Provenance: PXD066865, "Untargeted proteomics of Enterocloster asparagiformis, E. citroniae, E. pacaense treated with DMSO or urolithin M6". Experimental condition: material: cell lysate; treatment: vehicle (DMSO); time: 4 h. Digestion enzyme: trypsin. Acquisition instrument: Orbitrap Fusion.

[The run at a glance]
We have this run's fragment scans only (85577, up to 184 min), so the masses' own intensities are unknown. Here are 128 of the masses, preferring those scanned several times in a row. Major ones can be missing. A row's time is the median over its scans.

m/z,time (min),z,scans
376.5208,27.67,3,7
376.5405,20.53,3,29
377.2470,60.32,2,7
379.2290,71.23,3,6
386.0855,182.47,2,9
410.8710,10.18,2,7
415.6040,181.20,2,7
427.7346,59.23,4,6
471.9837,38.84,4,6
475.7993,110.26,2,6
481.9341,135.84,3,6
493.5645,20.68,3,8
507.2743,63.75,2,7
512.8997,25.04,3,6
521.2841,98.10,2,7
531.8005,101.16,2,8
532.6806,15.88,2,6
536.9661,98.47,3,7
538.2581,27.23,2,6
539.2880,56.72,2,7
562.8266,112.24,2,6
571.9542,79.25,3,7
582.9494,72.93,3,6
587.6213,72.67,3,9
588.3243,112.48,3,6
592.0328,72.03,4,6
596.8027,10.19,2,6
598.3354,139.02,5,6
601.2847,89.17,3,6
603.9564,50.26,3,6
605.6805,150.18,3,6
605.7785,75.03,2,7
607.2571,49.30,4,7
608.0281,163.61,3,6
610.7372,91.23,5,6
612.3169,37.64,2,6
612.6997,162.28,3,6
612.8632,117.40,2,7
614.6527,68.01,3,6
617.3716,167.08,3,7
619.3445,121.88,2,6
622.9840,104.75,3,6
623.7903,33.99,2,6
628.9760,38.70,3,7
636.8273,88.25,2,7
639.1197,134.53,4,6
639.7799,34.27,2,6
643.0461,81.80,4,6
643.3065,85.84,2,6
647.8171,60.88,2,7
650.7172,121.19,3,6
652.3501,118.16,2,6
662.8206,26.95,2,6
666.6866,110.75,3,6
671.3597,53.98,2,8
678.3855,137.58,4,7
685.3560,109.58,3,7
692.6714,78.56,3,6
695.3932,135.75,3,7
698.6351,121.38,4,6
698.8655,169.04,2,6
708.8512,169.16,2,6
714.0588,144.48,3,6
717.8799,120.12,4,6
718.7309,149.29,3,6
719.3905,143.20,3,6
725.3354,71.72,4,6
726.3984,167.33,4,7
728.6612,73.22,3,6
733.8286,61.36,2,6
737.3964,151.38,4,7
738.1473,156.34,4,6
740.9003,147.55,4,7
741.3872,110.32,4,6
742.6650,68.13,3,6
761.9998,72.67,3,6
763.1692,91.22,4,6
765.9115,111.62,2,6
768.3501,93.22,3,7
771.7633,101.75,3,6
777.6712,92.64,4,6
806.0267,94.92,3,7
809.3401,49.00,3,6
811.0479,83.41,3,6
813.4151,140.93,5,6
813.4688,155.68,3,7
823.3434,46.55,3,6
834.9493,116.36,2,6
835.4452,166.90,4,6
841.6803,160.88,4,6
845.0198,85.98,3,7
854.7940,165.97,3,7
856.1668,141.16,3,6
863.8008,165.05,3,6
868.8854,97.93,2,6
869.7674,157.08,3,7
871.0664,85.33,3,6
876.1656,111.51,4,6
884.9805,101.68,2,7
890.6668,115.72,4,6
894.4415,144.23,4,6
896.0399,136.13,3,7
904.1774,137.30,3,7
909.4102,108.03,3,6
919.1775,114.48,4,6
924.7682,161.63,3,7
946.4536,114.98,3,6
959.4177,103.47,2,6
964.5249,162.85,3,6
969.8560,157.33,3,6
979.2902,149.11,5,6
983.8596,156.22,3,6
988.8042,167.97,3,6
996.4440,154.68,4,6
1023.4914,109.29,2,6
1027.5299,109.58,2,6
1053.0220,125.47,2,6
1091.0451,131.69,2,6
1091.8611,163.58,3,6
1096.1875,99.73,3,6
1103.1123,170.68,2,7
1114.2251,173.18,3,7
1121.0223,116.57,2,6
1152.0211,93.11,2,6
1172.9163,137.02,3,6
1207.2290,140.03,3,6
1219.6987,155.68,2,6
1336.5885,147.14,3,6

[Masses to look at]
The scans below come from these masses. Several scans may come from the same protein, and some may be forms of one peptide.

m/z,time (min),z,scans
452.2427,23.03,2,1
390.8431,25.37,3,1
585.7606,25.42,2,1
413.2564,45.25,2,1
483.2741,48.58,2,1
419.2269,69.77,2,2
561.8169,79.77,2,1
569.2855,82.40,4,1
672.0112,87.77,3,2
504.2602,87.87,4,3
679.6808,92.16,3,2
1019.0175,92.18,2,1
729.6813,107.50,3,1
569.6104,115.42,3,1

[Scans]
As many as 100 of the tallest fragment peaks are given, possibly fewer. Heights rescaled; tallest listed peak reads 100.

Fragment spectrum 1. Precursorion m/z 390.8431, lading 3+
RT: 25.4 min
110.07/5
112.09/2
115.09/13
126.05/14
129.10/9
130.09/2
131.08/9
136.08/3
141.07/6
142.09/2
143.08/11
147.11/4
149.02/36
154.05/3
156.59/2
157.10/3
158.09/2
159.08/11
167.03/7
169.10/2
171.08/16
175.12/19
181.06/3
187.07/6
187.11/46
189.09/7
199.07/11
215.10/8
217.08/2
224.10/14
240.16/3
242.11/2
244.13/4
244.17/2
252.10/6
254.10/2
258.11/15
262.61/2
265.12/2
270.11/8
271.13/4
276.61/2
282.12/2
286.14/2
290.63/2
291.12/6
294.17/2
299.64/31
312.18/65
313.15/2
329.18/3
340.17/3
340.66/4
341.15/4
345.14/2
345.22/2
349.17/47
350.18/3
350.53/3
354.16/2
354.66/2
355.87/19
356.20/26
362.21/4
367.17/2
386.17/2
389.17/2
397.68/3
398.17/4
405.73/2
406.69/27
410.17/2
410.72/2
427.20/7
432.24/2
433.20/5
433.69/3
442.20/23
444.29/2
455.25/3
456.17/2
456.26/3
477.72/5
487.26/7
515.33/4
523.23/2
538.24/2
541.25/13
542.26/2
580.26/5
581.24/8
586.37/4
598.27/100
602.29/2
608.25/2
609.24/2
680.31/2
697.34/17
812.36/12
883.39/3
Candidates, best first:
1) ESAADVGNDHR (confidence 99%)
Fragment annotation:
598.27 y5
312.18 y2
349.17 y6 2+
187.11 int DV-CO
299.64 y5 2+
406.69 y7 2+
442.20 y8 2+
175.12 y1
697.34 y6
258.11 int AAD
115.09 int AA-CO
541.25 y4
812.36 y7
199.07 b2-H2O
159.08 int SA
143.08 int AA
131.08 int SA-CO
129.10 int VG-CO
270.11 b3-H2O
215.10 int DV
581.24 y5-NH3
427.20 y3
189.09 a2
291.12 y5-NH3 2+
187.07 int AD
141.07 int SA-H2O
433.20 y8-H2O 2+
580.26 y5-H2O
110.07 H immonium
477.72 y9 2+
398.17 y7-NH3 2+
271.13 y4 2+
340.66 y6-NH3 2+
341.15 b4-H2O
340.17 y6-H2O 2+
883.39 y8
433.69 y8-NH3 2+
397.68 y7-H2O 2+
157.10 int VG
456.17 b5-H2O
156.59 y2 2+
294.17 y2-H2O
158.09 y1-NH3
680.31 y6-NH3
286.14 int ADV
386.17 int DVGN
217.08 b2
523.23 y4-H2O
345.14 int SAAD
290.63 y5-H2O 2+
112.09 R-NH3 immonium
262.61 y4-NH3 2+
Probably co-isolated: GGM[+15.9949]TSHAAVVAR [z=3] - y3 345.22, y4 444.29, y5 515.33, y6 586.37

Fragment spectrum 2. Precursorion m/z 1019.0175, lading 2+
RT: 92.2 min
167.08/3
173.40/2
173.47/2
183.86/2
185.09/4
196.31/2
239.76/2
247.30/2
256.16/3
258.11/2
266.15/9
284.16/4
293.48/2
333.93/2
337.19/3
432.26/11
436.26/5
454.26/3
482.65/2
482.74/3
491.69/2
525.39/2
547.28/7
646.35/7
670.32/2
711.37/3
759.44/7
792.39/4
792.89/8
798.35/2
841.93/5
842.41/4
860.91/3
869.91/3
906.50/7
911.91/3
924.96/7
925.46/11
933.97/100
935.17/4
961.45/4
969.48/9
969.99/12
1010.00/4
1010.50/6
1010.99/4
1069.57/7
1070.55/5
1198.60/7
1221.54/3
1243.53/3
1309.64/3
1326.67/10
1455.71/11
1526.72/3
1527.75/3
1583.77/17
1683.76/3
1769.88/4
Candidates, best first:
1) VAPSVGAEQEYFLVDREK (confidence 99%)
Fragment annotation:
933.97 y16 2+
1583.77 y13
969.99 y17 2+ isotope
1455.71 y11
925.46 y16-NH3 2+
432.26 y3
1326.67 y10
266.15 int PSV-H2O
969.48 y17 2+
906.50 y7
1198.60 y9
924.96 y16-H2O 2+
547.28 y4
646.35 y5
759.44 y6
1069.57 y8
1010.50 p-NH3 2+
436.26 b5-H2O
841.93 y14 2+
185.09 int PS
1010.00 p-H2O 2+
284.16 int PSV
792.39 y13 2+
1769.88 y15
337.19 b4-H2O
1309.64 y10-NH3
454.26 b5
711.37 b8
167.08 int PS-H2O
258.11 int EQ

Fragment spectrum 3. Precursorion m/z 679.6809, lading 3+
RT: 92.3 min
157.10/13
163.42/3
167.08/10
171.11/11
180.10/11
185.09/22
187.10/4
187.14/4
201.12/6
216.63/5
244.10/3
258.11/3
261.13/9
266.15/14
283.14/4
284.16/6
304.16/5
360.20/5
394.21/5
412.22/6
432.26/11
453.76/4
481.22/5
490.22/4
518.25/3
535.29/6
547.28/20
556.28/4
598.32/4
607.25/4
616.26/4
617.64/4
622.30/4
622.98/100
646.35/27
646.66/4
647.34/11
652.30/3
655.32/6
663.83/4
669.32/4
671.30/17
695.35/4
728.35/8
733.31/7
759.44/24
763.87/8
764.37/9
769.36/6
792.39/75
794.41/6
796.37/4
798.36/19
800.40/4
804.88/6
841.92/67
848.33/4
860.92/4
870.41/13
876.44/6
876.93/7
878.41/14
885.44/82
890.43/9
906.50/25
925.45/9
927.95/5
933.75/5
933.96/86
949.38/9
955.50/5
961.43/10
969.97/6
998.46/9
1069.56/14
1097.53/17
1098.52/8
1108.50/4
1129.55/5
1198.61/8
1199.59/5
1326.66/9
Same neutral mass as scan 2, at another charge and at about the same time. Recurring here: that scan's y6, y7, y8, y9, y10, y13 2+, y14 2+ and y16 2+.
Candidates, best first:
1) VAPSVGAEQEYFLVDREK (confidence 99%)
Fragment annotation:
622.98 y16 3+
933.96 y16 2+
885.44 y15 2+
792.39 y13 2+
841.92 y14 2+
646.35 y5
906.50 y7
759.44 y6
185.09 int PS
547.28 y4
266.15 int PSV-H2O
1069.56 y8
157.10 int VG
171.11 b2
432.26 y3
167.08 int PS-H2O
764.37 y12 2+ isotope
925.45 y16-NH3 2+
1326.66 y10
728.35 y11 2+
763.87 y12 2+
1198.61 y9
876.93 y15-NH3 2+
876.44 y15-H2O 2+
535.29 y8 2+
655.32 y10-NH3 2+
284.16 int PSV
412.22 int PSVGA
216.63 y3 2+
453.76 y7 2+
646.66 y17 3+
663.83 y10 2+
258.11 int EQ

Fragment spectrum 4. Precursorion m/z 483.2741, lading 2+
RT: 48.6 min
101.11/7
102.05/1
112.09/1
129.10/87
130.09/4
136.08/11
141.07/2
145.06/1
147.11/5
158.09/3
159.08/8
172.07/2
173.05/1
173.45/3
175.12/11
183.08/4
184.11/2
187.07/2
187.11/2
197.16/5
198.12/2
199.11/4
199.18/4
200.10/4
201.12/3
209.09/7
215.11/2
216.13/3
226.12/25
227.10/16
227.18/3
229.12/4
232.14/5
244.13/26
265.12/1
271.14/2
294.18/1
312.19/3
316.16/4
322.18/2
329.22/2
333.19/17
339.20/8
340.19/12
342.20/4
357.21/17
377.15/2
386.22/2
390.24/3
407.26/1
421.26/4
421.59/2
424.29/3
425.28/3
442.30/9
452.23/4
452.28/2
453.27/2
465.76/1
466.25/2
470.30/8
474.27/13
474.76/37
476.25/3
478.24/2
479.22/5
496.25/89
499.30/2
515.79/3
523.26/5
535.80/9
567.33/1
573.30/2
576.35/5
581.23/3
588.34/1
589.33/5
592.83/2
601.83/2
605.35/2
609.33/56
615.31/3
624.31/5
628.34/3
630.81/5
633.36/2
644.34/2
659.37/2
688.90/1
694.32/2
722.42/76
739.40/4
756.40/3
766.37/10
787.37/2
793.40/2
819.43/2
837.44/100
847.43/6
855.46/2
Candidates, best first:
1) KDLIYTGR (confidence 99%)
Fragment annotation:
837.44 y7
496.25 y4
722.42 y6
609.33 y5
474.76 p-NH3 2+
244.13 b2
226.12 b2-H2O
357.21 b3
333.19 y3
227.10 b2-NH3
474.27 p-H2O 2+
340.19 b3-NH3
136.08 Y immonium
175.12 y1
442.30 a4
470.30 b4
159.08 int TG
339.20 b3-H2O
101.11 a1
232.14 y2
479.22 y4-NH3
316.16 y3-NH3
342.20 int DLI
199.18 int LI-CO
229.12 int DL
216.13 a2
201.12 int DL-CO
158.09 y1-NH3
227.18 int LI
819.43 y7-H2O
215.11 y2-NH3
141.07 int TG-H2O
633.36 b5
478.24 y4-H2O
452.28 b4-H2O
453.27 b4-NH3
329.22 a3
265.12 int YT
112.09 R-NH3 immonium

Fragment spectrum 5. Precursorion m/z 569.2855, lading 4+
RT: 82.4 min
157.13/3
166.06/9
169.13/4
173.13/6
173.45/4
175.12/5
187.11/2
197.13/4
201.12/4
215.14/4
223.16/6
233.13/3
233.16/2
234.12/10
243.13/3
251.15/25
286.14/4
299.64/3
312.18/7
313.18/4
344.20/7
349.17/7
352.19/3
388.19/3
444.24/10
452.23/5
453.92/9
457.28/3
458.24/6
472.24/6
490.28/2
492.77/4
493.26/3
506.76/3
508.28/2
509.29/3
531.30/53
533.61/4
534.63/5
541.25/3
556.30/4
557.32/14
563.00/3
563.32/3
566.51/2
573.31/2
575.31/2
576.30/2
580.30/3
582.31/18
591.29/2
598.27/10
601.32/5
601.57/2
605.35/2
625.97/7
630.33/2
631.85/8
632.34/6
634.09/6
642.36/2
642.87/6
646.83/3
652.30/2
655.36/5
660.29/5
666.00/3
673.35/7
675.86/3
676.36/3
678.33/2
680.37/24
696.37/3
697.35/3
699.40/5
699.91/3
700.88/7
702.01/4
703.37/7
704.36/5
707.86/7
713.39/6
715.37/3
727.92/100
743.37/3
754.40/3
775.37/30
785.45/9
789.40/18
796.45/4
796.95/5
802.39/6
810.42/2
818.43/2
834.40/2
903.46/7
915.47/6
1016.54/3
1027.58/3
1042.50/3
Relative to scan 1, the neutral mass is about 1103.61 Da heavier. Shared peaks include that scan's y1, y2, y4, y5, y5 2+, y6 and y6 2+.
Candidates, best first:
1) AVDLHADLLRESAADVGNDHR (confidence 90%)
Fragment annotation:
789.40 b15 2+
598.27 y5
625.97 y17 3+
349.17 y6 2+
312.18 y2
915.47 b18-H2O 2+
175.12 y1
286.14 b3
702.01 y19 3+
697.35 y6
541.25 y4
696.37 b13 2+
299.64 y5 2+
834.40 y15 2+
Probably co-isolated: IEKHFPYPVFIKPSNAGSSR [z=4] - b2 243.13, y6 591.29, b5 655.36, y8 775.37, y9 903.46

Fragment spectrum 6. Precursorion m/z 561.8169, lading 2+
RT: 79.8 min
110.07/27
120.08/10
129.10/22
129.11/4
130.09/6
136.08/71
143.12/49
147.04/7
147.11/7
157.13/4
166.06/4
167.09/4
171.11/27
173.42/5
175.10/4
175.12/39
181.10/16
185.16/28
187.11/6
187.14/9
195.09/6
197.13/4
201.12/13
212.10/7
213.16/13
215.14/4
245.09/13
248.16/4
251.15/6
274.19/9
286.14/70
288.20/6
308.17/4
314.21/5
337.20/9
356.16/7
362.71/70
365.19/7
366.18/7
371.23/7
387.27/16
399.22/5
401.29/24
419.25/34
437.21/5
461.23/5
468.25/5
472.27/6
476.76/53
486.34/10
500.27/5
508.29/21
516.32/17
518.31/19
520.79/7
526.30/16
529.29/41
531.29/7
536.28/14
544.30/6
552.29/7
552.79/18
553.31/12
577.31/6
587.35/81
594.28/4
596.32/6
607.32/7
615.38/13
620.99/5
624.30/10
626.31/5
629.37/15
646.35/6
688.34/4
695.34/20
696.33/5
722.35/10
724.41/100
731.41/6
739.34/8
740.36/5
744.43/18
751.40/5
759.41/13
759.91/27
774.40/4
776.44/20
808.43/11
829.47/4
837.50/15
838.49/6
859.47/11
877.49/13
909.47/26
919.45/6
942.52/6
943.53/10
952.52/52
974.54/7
Candidates, best first:
1) AVDLHADLLR (confidence 99%)
Fragment annotation:
724.41 y6
587.35 y5
362.71 y6 2+
286.14 b3
476.76 y8 2+
952.52 y8
143.12 a2
175.12 y1
419.25 y7 2+
110.07 H immonium
171.11 b2
401.29 y3
508.29 a5
516.32 y4
526.30 y9 2+
837.50 y7
536.28 b5
553.31 p-NH3 2+
722.35 b7
371.23 a4
366.18 int DLH
607.32 b6
251.15 int LH
288.20 y2
468.25 y8-NH3 2+
399.22 b4
Probably co-isolated: VLTLAYAEGGK [z=2] - y1 147.11, b2 213.16, b3 314.21, y5 461.23, y6 624.30, y7 695.34, y9 909.47

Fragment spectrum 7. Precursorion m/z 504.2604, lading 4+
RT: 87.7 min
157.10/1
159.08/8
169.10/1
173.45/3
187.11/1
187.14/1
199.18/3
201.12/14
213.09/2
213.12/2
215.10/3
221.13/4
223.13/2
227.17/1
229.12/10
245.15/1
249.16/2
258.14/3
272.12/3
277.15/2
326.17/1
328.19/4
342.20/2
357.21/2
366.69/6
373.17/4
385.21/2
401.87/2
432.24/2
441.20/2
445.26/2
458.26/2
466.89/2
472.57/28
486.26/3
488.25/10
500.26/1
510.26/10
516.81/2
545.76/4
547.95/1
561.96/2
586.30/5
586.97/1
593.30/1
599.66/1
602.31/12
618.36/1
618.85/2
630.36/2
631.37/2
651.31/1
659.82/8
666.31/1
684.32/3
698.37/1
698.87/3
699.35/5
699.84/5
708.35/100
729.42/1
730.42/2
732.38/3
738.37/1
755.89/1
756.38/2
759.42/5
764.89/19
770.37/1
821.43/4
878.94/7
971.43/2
Candidates, best first:
1) TGVDILPDLDKDATDRNR (confidence 99%)
Fragment annotation:
708.35 y12 2+
472.57 y12 3+
764.89 y13 2+
201.12 int DI-CO
602.31 y10 2+
488.25 y8 2+
510.26 y13 3+
229.12 int DI
659.82 y11 2+
159.08 b2
878.94 y15 2+
366.69 y6 2+
699.84 y12-NH3 2+
699.35 y12-H2O 2+
586.30 y15 3+
545.76 y9 2+
821.43 y14 2+
373.17 b4
328.19 int VDI
272.12 int GVD
732.38 y6
199.18 int IL-CO
684.32 int PDLDKD
258.14 b3
215.10 int VD
486.26 b5
458.26 a5
445.26 y3
385.21 int GVDI
401.87 y10 3+
756.38 y13-NH3 2+
342.20 int DIL
441.20 int PDLD
223.13 y3 2+
213.09 int PD
357.21 int LDK
651.31 y11-NH3 2+
187.11 int VD-CO
547.95 y14 3+
157.10 int GV
227.17 int IL
755.89 y13-H2O 2+
593.30 y10-H2O 2+

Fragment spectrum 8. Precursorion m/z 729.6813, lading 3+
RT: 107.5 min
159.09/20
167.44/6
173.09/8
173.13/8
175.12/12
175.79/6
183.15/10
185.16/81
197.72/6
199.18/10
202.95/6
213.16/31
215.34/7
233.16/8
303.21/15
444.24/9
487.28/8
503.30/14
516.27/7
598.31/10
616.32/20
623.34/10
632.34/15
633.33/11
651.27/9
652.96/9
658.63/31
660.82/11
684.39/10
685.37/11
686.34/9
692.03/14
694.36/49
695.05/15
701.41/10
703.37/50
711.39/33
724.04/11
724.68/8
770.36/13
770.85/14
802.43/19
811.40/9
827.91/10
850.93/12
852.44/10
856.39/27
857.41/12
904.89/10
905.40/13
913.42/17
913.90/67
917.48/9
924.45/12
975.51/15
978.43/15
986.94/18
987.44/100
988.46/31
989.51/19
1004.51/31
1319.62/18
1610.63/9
Candidates, best first:
1) VIFNGN[+0.9840]GYSDEWVAEAEKR selected as M+2 (confidence 80%)
2) VIFN[+0.9840]GNGYSDEWVAEAEKR selected as M+2 (confidence 10%)
Fragment annotation (top candidate):
987.44 y17 2+ isotope
185.16 a2
703.37 y6
213.16 b2
856.39 y15 2+
159.09 W immonium
802.43 y7
1319.62 y11
986.94 y17 2+
913.42 y16 2+
978.43 y17-NH3 2+
303.21 y2
632.34 y5
770.85 y13 2+ isotope
503.30 y4
905.40 y16-NH3 2+ isotope
770.36 y13 2+
175.12 y1
685.37 y6-H2O
904.89 y16-NH3 2+
686.34 y6-NH3

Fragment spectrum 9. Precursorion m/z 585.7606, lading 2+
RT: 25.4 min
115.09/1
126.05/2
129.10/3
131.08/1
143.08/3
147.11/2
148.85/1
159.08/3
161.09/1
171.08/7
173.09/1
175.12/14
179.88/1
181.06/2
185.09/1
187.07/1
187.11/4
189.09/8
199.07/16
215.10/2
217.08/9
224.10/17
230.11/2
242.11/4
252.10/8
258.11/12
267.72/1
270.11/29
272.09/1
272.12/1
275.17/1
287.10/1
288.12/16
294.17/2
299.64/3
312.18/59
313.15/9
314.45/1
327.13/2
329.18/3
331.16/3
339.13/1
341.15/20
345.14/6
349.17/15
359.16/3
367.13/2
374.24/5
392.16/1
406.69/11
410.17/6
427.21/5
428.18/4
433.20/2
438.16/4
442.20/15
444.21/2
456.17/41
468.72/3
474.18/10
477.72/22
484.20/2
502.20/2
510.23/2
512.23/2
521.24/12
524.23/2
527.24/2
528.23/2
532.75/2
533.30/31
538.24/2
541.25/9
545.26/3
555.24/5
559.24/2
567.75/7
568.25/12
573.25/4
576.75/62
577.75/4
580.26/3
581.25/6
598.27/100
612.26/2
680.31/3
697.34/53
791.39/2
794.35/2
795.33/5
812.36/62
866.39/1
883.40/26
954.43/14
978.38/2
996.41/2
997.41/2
The same neutral mass as scan 1, at another charge and at about the same time. The peaks in common include scan 1's y5 2+, y6, y6 2+, y7, y7 2+, y8, y8 2+ and y9 2+.
Candidates, best first:
1) ESAADVGNDHR (confidence 99%)
Fragment annotation:
598.27 y5
576.75 p-H2O 2+
812.36 y7
312.18 y2
697.34 y6
456.17 b5-H2O
270.11 b3-H2O
883.40 y8
477.72 y9 2+
341.15 b4-H2O
199.07 b2-H2O
288.12 b3
442.20 y8 2+
349.17 y6 2+
954.43 y9
175.12 y1
521.24 y10 2+
258.11 int AAD
406.69 y7 2+
474.18 b5
217.08 b2
541.25 y4
189.09 a2
345.14 int SAAD
581.25 y5-NH3
555.24 b6-H2O
795.33 y7-NH3
427.21 y3
573.25 b6
187.11 int DV-CO
159.08 int SA
299.64 y5 2+
680.31 y6-NH3
359.16 b4
545.26 a6
580.26 y5-H2O
331.16 a4
468.72 y9-H2O 2+
143.08 int AA
612.26 b7-H2O
794.35 y7-H2O
230.11 int SAA
996.41 b10
512.23 y10-H2O 2+
294.17 y2-H2O
215.10 int DV
433.20 y8-H2O 2+
187.07 int AD
131.08 int SA-CO
272.12 int DVG
287.10 int GND
115.09 int AA-CO

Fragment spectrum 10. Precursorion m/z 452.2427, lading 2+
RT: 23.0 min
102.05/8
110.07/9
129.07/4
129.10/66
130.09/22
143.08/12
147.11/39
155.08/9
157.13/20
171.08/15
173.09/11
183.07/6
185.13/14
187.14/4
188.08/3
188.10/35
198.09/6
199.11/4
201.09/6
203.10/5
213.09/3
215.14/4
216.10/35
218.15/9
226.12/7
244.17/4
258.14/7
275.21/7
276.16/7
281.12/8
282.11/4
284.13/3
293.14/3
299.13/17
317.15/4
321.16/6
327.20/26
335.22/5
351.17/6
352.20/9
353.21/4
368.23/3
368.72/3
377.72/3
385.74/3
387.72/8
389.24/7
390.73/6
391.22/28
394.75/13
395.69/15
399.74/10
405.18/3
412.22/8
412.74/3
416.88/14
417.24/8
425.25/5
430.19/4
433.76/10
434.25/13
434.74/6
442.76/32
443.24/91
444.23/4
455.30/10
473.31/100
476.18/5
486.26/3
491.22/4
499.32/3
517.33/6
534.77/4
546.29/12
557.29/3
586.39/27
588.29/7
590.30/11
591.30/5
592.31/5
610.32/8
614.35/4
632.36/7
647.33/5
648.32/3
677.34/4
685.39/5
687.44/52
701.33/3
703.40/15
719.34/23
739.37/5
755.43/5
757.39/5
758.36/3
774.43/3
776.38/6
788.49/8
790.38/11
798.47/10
Candidates, best first:
1) EAADKLEK (confidence 99%)
Fragment annotation:
443.24 p-H2O 2+
129.10 y1-H2O
147.11 y1
130.09 y1-NH3
703.40 y6
173.09 a2
352.20 y6 2+
610.32 b6-H2O
387.72 y7 2+
102.05 a1
632.36 y5
258.14 y2-H2O
389.24 y3
276.16 y2
517.33 y4
201.09 b2
183.07 b2-H2O
739.37 b7-H2O
685.39 y6-H2O
614.35 y5-H2O
774.43 y7
499.32 y4-H2O
Probably co-isolated: NTTIPTKK [z=2] - b2 216.10, y2 275.21, b3 317.15, y4 473.31, y5 586.39, y6 687.44, y7 788.49

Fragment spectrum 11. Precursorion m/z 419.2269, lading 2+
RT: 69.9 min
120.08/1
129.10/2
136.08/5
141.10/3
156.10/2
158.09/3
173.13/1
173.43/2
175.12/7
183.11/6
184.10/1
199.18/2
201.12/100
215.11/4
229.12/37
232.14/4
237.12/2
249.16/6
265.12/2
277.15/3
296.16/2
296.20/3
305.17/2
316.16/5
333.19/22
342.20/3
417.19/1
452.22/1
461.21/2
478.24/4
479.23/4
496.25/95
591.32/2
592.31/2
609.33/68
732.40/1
Compared with scan 4, this peptide measures about 128.09 Da lighter. Recurring here: scan 4's y1, y2, y3, y4 and y5. Moved by the same mass: scan 4's b3 to 229.12 (b2 here), b4 to 342.20 (b3 here).
Candidates, best first:
1) DLIYTGR (confidence 90%)
Fragment annotation:
201.12 a2
496.25 y4
609.33 y5
229.12 b2
333.19 y3
175.12 y1
249.16 int IY-CO
316.16 y3-NH3
136.08 Y immonium
478.24 y4-H2O
479.23 y4-NH3
232.14 y2
215.11 y2-NH3
277.15 int IY
342.20 b3
158.09 y1-NH3
265.12 int YT
305.17 y5 2+
592.31 y5-NH3
237.12 int YT-CO
296.16 y5-H2O 2+
591.32 y5-H2O

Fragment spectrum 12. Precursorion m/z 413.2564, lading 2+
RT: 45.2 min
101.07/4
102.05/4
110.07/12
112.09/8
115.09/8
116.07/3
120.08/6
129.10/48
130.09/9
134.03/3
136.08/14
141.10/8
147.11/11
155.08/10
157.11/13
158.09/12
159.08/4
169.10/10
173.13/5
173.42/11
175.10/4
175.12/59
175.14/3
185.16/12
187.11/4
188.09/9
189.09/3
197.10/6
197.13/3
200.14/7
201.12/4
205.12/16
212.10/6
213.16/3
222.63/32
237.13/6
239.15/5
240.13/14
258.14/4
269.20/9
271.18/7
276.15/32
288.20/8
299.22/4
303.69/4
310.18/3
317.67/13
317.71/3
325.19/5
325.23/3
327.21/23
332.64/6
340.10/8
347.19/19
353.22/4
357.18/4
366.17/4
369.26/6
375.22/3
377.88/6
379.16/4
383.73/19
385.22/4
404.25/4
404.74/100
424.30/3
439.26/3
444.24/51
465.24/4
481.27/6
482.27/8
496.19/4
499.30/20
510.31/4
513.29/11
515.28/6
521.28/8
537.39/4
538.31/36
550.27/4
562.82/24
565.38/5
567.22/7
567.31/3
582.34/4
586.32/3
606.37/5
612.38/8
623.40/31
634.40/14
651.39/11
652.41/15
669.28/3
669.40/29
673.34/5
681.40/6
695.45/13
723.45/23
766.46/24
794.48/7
Candidates, best first:
1) RGLPNIR (confidence 95%)
Fragment annotation:
404.74 p-NH3 2+
175.12 y1
538.31 b5
623.40 a6
669.40 y6
327.21 b3
499.30 y4
157.11 y1-H2O
158.09 y1-NH3
651.39 b6
112.09 R-NH3 immonium
521.28 b5-NH3
612.38 y5
482.27 y4-NH3
288.20 y2
271.18 y2-NH3
197.10 b2-NH3
325.19 int LPN
299.22 a3
404.25 p-H2O 2+
385.22 y3-NH3
510.31 a5
310.18 b3-NH3

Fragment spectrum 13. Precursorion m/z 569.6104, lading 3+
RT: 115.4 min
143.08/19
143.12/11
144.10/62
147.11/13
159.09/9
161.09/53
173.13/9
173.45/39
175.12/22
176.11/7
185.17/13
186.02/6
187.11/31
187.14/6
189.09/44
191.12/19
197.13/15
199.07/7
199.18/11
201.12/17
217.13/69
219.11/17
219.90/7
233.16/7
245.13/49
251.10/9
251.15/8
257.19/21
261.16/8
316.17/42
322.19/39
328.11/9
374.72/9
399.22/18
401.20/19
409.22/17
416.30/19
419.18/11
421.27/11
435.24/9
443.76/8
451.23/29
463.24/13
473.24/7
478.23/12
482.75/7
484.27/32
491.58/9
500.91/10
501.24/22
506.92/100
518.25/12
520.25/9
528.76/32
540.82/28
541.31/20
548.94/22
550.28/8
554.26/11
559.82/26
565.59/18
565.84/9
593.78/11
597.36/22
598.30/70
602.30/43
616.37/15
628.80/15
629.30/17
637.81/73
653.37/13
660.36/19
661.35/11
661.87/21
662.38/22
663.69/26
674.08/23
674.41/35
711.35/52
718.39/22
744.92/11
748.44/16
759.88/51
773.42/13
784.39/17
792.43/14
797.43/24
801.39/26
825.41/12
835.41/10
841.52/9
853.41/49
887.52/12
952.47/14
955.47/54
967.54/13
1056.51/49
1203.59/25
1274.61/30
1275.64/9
Candidates, best first:
1) TSPFAFTGNK[+58.0055]FEFR (confidence 75%)
Fragment annotation:
506.92 y12 3+
637.81 y10 2+
598.30 y4
955.47 y7
161.09 a2
711.35 y11 2+
759.88 y12 2+
1056.51 y8
189.09 b2
602.30 y9 2+
316.17 int PFA
322.19 y2
528.76 y8 2+
1274.61 y10
451.23 y3
1203.59 y9
175.12 y1
629.30 y10-NH3 2+
784.39 y5
628.80 b11 2+
463.24 int PFAF
478.23 y7 2+
593.78 y9-NH3 2+
520.25 y8-NH3 2+

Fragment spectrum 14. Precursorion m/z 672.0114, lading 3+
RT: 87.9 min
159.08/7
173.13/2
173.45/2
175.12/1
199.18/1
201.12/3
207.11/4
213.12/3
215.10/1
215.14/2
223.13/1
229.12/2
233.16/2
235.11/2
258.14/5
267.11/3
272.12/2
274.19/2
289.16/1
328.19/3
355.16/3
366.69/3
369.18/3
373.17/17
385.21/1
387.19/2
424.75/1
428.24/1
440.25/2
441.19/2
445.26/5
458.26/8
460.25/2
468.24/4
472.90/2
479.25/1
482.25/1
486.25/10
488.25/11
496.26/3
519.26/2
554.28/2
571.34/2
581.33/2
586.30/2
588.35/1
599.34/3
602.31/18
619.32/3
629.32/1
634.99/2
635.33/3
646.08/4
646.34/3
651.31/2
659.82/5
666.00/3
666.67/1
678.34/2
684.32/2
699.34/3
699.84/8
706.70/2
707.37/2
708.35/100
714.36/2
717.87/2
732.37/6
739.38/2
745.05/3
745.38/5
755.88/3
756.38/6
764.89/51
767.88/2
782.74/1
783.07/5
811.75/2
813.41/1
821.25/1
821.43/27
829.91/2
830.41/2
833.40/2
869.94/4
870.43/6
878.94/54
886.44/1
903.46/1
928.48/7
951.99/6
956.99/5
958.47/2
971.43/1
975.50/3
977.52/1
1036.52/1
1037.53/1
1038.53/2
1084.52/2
The same neutral mass as scan 7, at another charge and at about the same time. The peaks in common include scan 7's y8 2+, y10 2+, y11 2+, y12 2+, y13 2+, y14 2+, y15 2+ and y15 3+.
Candidates, best first:
1) TGVDILPDLDKDATDRNR (confidence 99%)
Fragment annotation:
708.35 y12 2+
878.94 y15 2+
764.89 y13 2+
821.43 y14 2+
602.31 y10 2+
373.17 b4
488.25 y8 2+
486.25 b5
458.26 a5
699.84 y12-NH3 2+
159.08 b2
928.48 y16 2+
756.38 y13-NH3 2+
732.37 y6
870.43 y15-NH3 2+
258.14 b3
445.26 y3
956.99 y17 2+
659.82 y11 2+
869.94 y15-H2O 2+
468.24 b5-H2O
975.50 y8
355.16 b4-H2O
699.34 y12-H2O 2+
755.88 y13-H2O 2+
366.69 y6 2+
328.19 int VDI
666.00 p-H2O 3+
599.34 b6
619.32 y16 3+
201.12 int DI-CO
651.31 y11-NH3 2+
581.33 b6-H2O
571.34 a6
684.32 int PDLDKD
441.19 int PDLD
229.12 int DI
714.36 y6-H2O
272.12 int GVD
958.47 y8-NH3
586.30 y15 3+
385.21 int GVDI
175.12 y1
428.24 y3-NH3
289.16 y2
215.10 int VD
223.13 y3 2+
479.25 y8-H2O 2+

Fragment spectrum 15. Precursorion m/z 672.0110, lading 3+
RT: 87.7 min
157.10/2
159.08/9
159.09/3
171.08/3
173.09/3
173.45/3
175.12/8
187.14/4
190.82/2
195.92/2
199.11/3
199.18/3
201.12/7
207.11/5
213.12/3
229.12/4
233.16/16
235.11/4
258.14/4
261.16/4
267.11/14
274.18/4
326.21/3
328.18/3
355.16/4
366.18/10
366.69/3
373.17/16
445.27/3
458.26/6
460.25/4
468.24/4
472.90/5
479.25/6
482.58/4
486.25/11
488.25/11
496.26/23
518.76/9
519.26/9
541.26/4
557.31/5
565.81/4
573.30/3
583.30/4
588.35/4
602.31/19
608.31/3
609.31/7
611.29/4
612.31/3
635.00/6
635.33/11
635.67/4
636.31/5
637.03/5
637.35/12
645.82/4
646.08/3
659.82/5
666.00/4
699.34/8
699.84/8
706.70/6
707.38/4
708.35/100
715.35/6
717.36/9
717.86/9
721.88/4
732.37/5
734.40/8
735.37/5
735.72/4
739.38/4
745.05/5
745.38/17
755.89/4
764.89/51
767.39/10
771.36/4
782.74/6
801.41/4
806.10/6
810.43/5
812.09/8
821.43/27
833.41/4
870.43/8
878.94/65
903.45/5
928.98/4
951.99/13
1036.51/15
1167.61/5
The same precursor as scan 14 and at about the same time. The peaks in common include scan 14's y6 2+, y8 2+, y10 2+, y11 2+, y12 2+, y13 2+, y14 2+ and y15 2+.
Candidates, best first:
1) TGVDILPDLDKDATDRNR (confidence 99%)
Fragment annotation:
708.35 y12 2+
878.94 y15 2+
764.89 y13 2+
821.43 y14 2+
602.31 y10 2+
373.17 b4
488.25 y8 2+
486.25 b5
159.08 b2
175.12 y1
870.43 y15-NH3 2+
699.84 y12-NH3 2+
699.34 y12-H2O 2+
201.12 int DI-CO
479.25 y8-H2O 2+
458.26 a5
715.35 y6-NH3
732.37 y6
659.82 y11 2+
1167.61 b11
468.24 b5-H2O
355.16 b4-H2O
666.00 p-H2O 3+
755.89 y13-H2O 2+
258.14 b3
229.12 int DI
366.69 y6 2+
445.27 y3
328.18 int VDI
157.10 int GV

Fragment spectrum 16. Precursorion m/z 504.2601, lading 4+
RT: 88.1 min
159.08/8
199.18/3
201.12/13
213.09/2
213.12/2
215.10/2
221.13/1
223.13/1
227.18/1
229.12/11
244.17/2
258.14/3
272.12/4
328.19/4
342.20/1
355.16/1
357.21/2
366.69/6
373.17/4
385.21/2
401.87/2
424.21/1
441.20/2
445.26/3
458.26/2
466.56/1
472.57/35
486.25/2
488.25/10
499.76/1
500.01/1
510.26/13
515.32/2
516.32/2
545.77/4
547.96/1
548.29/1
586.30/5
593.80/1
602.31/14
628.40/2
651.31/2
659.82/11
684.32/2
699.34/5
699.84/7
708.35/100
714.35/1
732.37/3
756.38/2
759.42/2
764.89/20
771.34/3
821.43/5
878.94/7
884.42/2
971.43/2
Same neutral mass as scan 15, in a different charge state and at about the same time. The peaks in common include scan 15's y6 2+, y8 2+, y10 2+, y11 2+, y12 2+, y13 2+, y14 2+ and y15 2+.
Candidates, best first:
1) TGVDILPDLDKDATDRNR (confidence 99%)
Fragment annotation:
708.35 y12 2+
472.57 y12 3+
764.89 y13 2+
602.31 y10 2+
510.26 y13 3+
201.12 int DI-CO
229.12 int DI
659.82 y11 2+
488.25 y8 2+
159.08 b2
699.84 y12-NH3 2+
878.94 y15 2+
366.69 y6 2+
586.30 y15 3+
699.34 y12-H2O 2+
821.43 y14 2+
373.17 b4
545.77 y9 2+
328.19 int VDI
272.12 int GVD
199.18 int IL-CO
445.26 y3
258.14 b3
732.37 y6
684.32 int PDLDKD
213.09 int PD
486.25 b5
385.21 int GVDI
401.87 y10 3+
215.10 int VD
458.26 a5
357.21 int LDK
651.31 y11-NH3 2+
441.20 int PDLD
756.38 y13-NH3 2+
593.80 y10-NH3 2+
342.20 int DIL
424.21 y7 2+
499.76 p-H2O 4+
500.01 p-NH3 4+
227.18 int IL
355.16 b4-H2O
548.29 y14 3+ isotope
223.13 y3 2+
547.96 y14 3+

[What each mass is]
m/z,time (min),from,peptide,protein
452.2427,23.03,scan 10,EAADKLEK,Glutamine synthetase III (A0ABV1D2E9)
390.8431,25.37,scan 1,ESAADVGNDHR,Glutamine synthetase III (A0ABV1D2E9)
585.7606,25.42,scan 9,ESAADVGNDHR,Glutamine synthetase III (A0ABV1D2E9)
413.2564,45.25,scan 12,RGLPNIR,Glutamine synthetase III (A0ABV1D2E9)
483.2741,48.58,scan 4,KDLIYTGR,Glutamine synthetase III (A0ABV1D2E9)
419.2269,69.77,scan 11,DLIYTGR,Glutamine synthetase III (A0ABV1D2E9)
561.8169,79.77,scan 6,AVDLHADLLR,Glutamine synthetase III (A0ABV1D2E9)
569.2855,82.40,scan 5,AVDLHADLLRESAADVGNDHR,Glutamine synthetase III (A0ABV1D2E9)
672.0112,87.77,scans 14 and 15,TGVDILPDLDKDATDRNR,Glutamine synthetase III (A0ABV1D2E9)
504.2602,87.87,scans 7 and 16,TGVDILPDLDKDATDRNR,Glutamine synthetase III (A0ABV1D2E9)
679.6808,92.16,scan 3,VAPSVGAEQEYFLVDREK,Glutamine synthetase III (A0ABV1D2E9)
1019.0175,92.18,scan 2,VAPSVGAEQEYFLVDREK,Glutamine synthetase III (A0ABV1D2E9)
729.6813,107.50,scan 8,VIFNGN[+0.9840]GYSDEWVAEAEKR selected as M+2 (uncertain),Glutamine synthetase III (A0ABV1D2E9)
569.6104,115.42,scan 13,TSPFAFTGNK[+58.0055]FEFR (uncertain),"Glutamine synthetase III (A0ABV1D2E9), if the peptide is right"

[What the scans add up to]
- Scans 1, 2, 3, 4, 5, 6, 7, 8, 9, 10, 11, 12, 14, 15 and 16: 10 peptides of Glutamine synthetase III (WMQ36_03220, A0ABV1D2E9, Enterocloster hominis). These scans cover residues 193-210, 215-222, 363-383, 426-443, 482-489 and 511-535 of its 704 residues. Scan 13 may belong here too.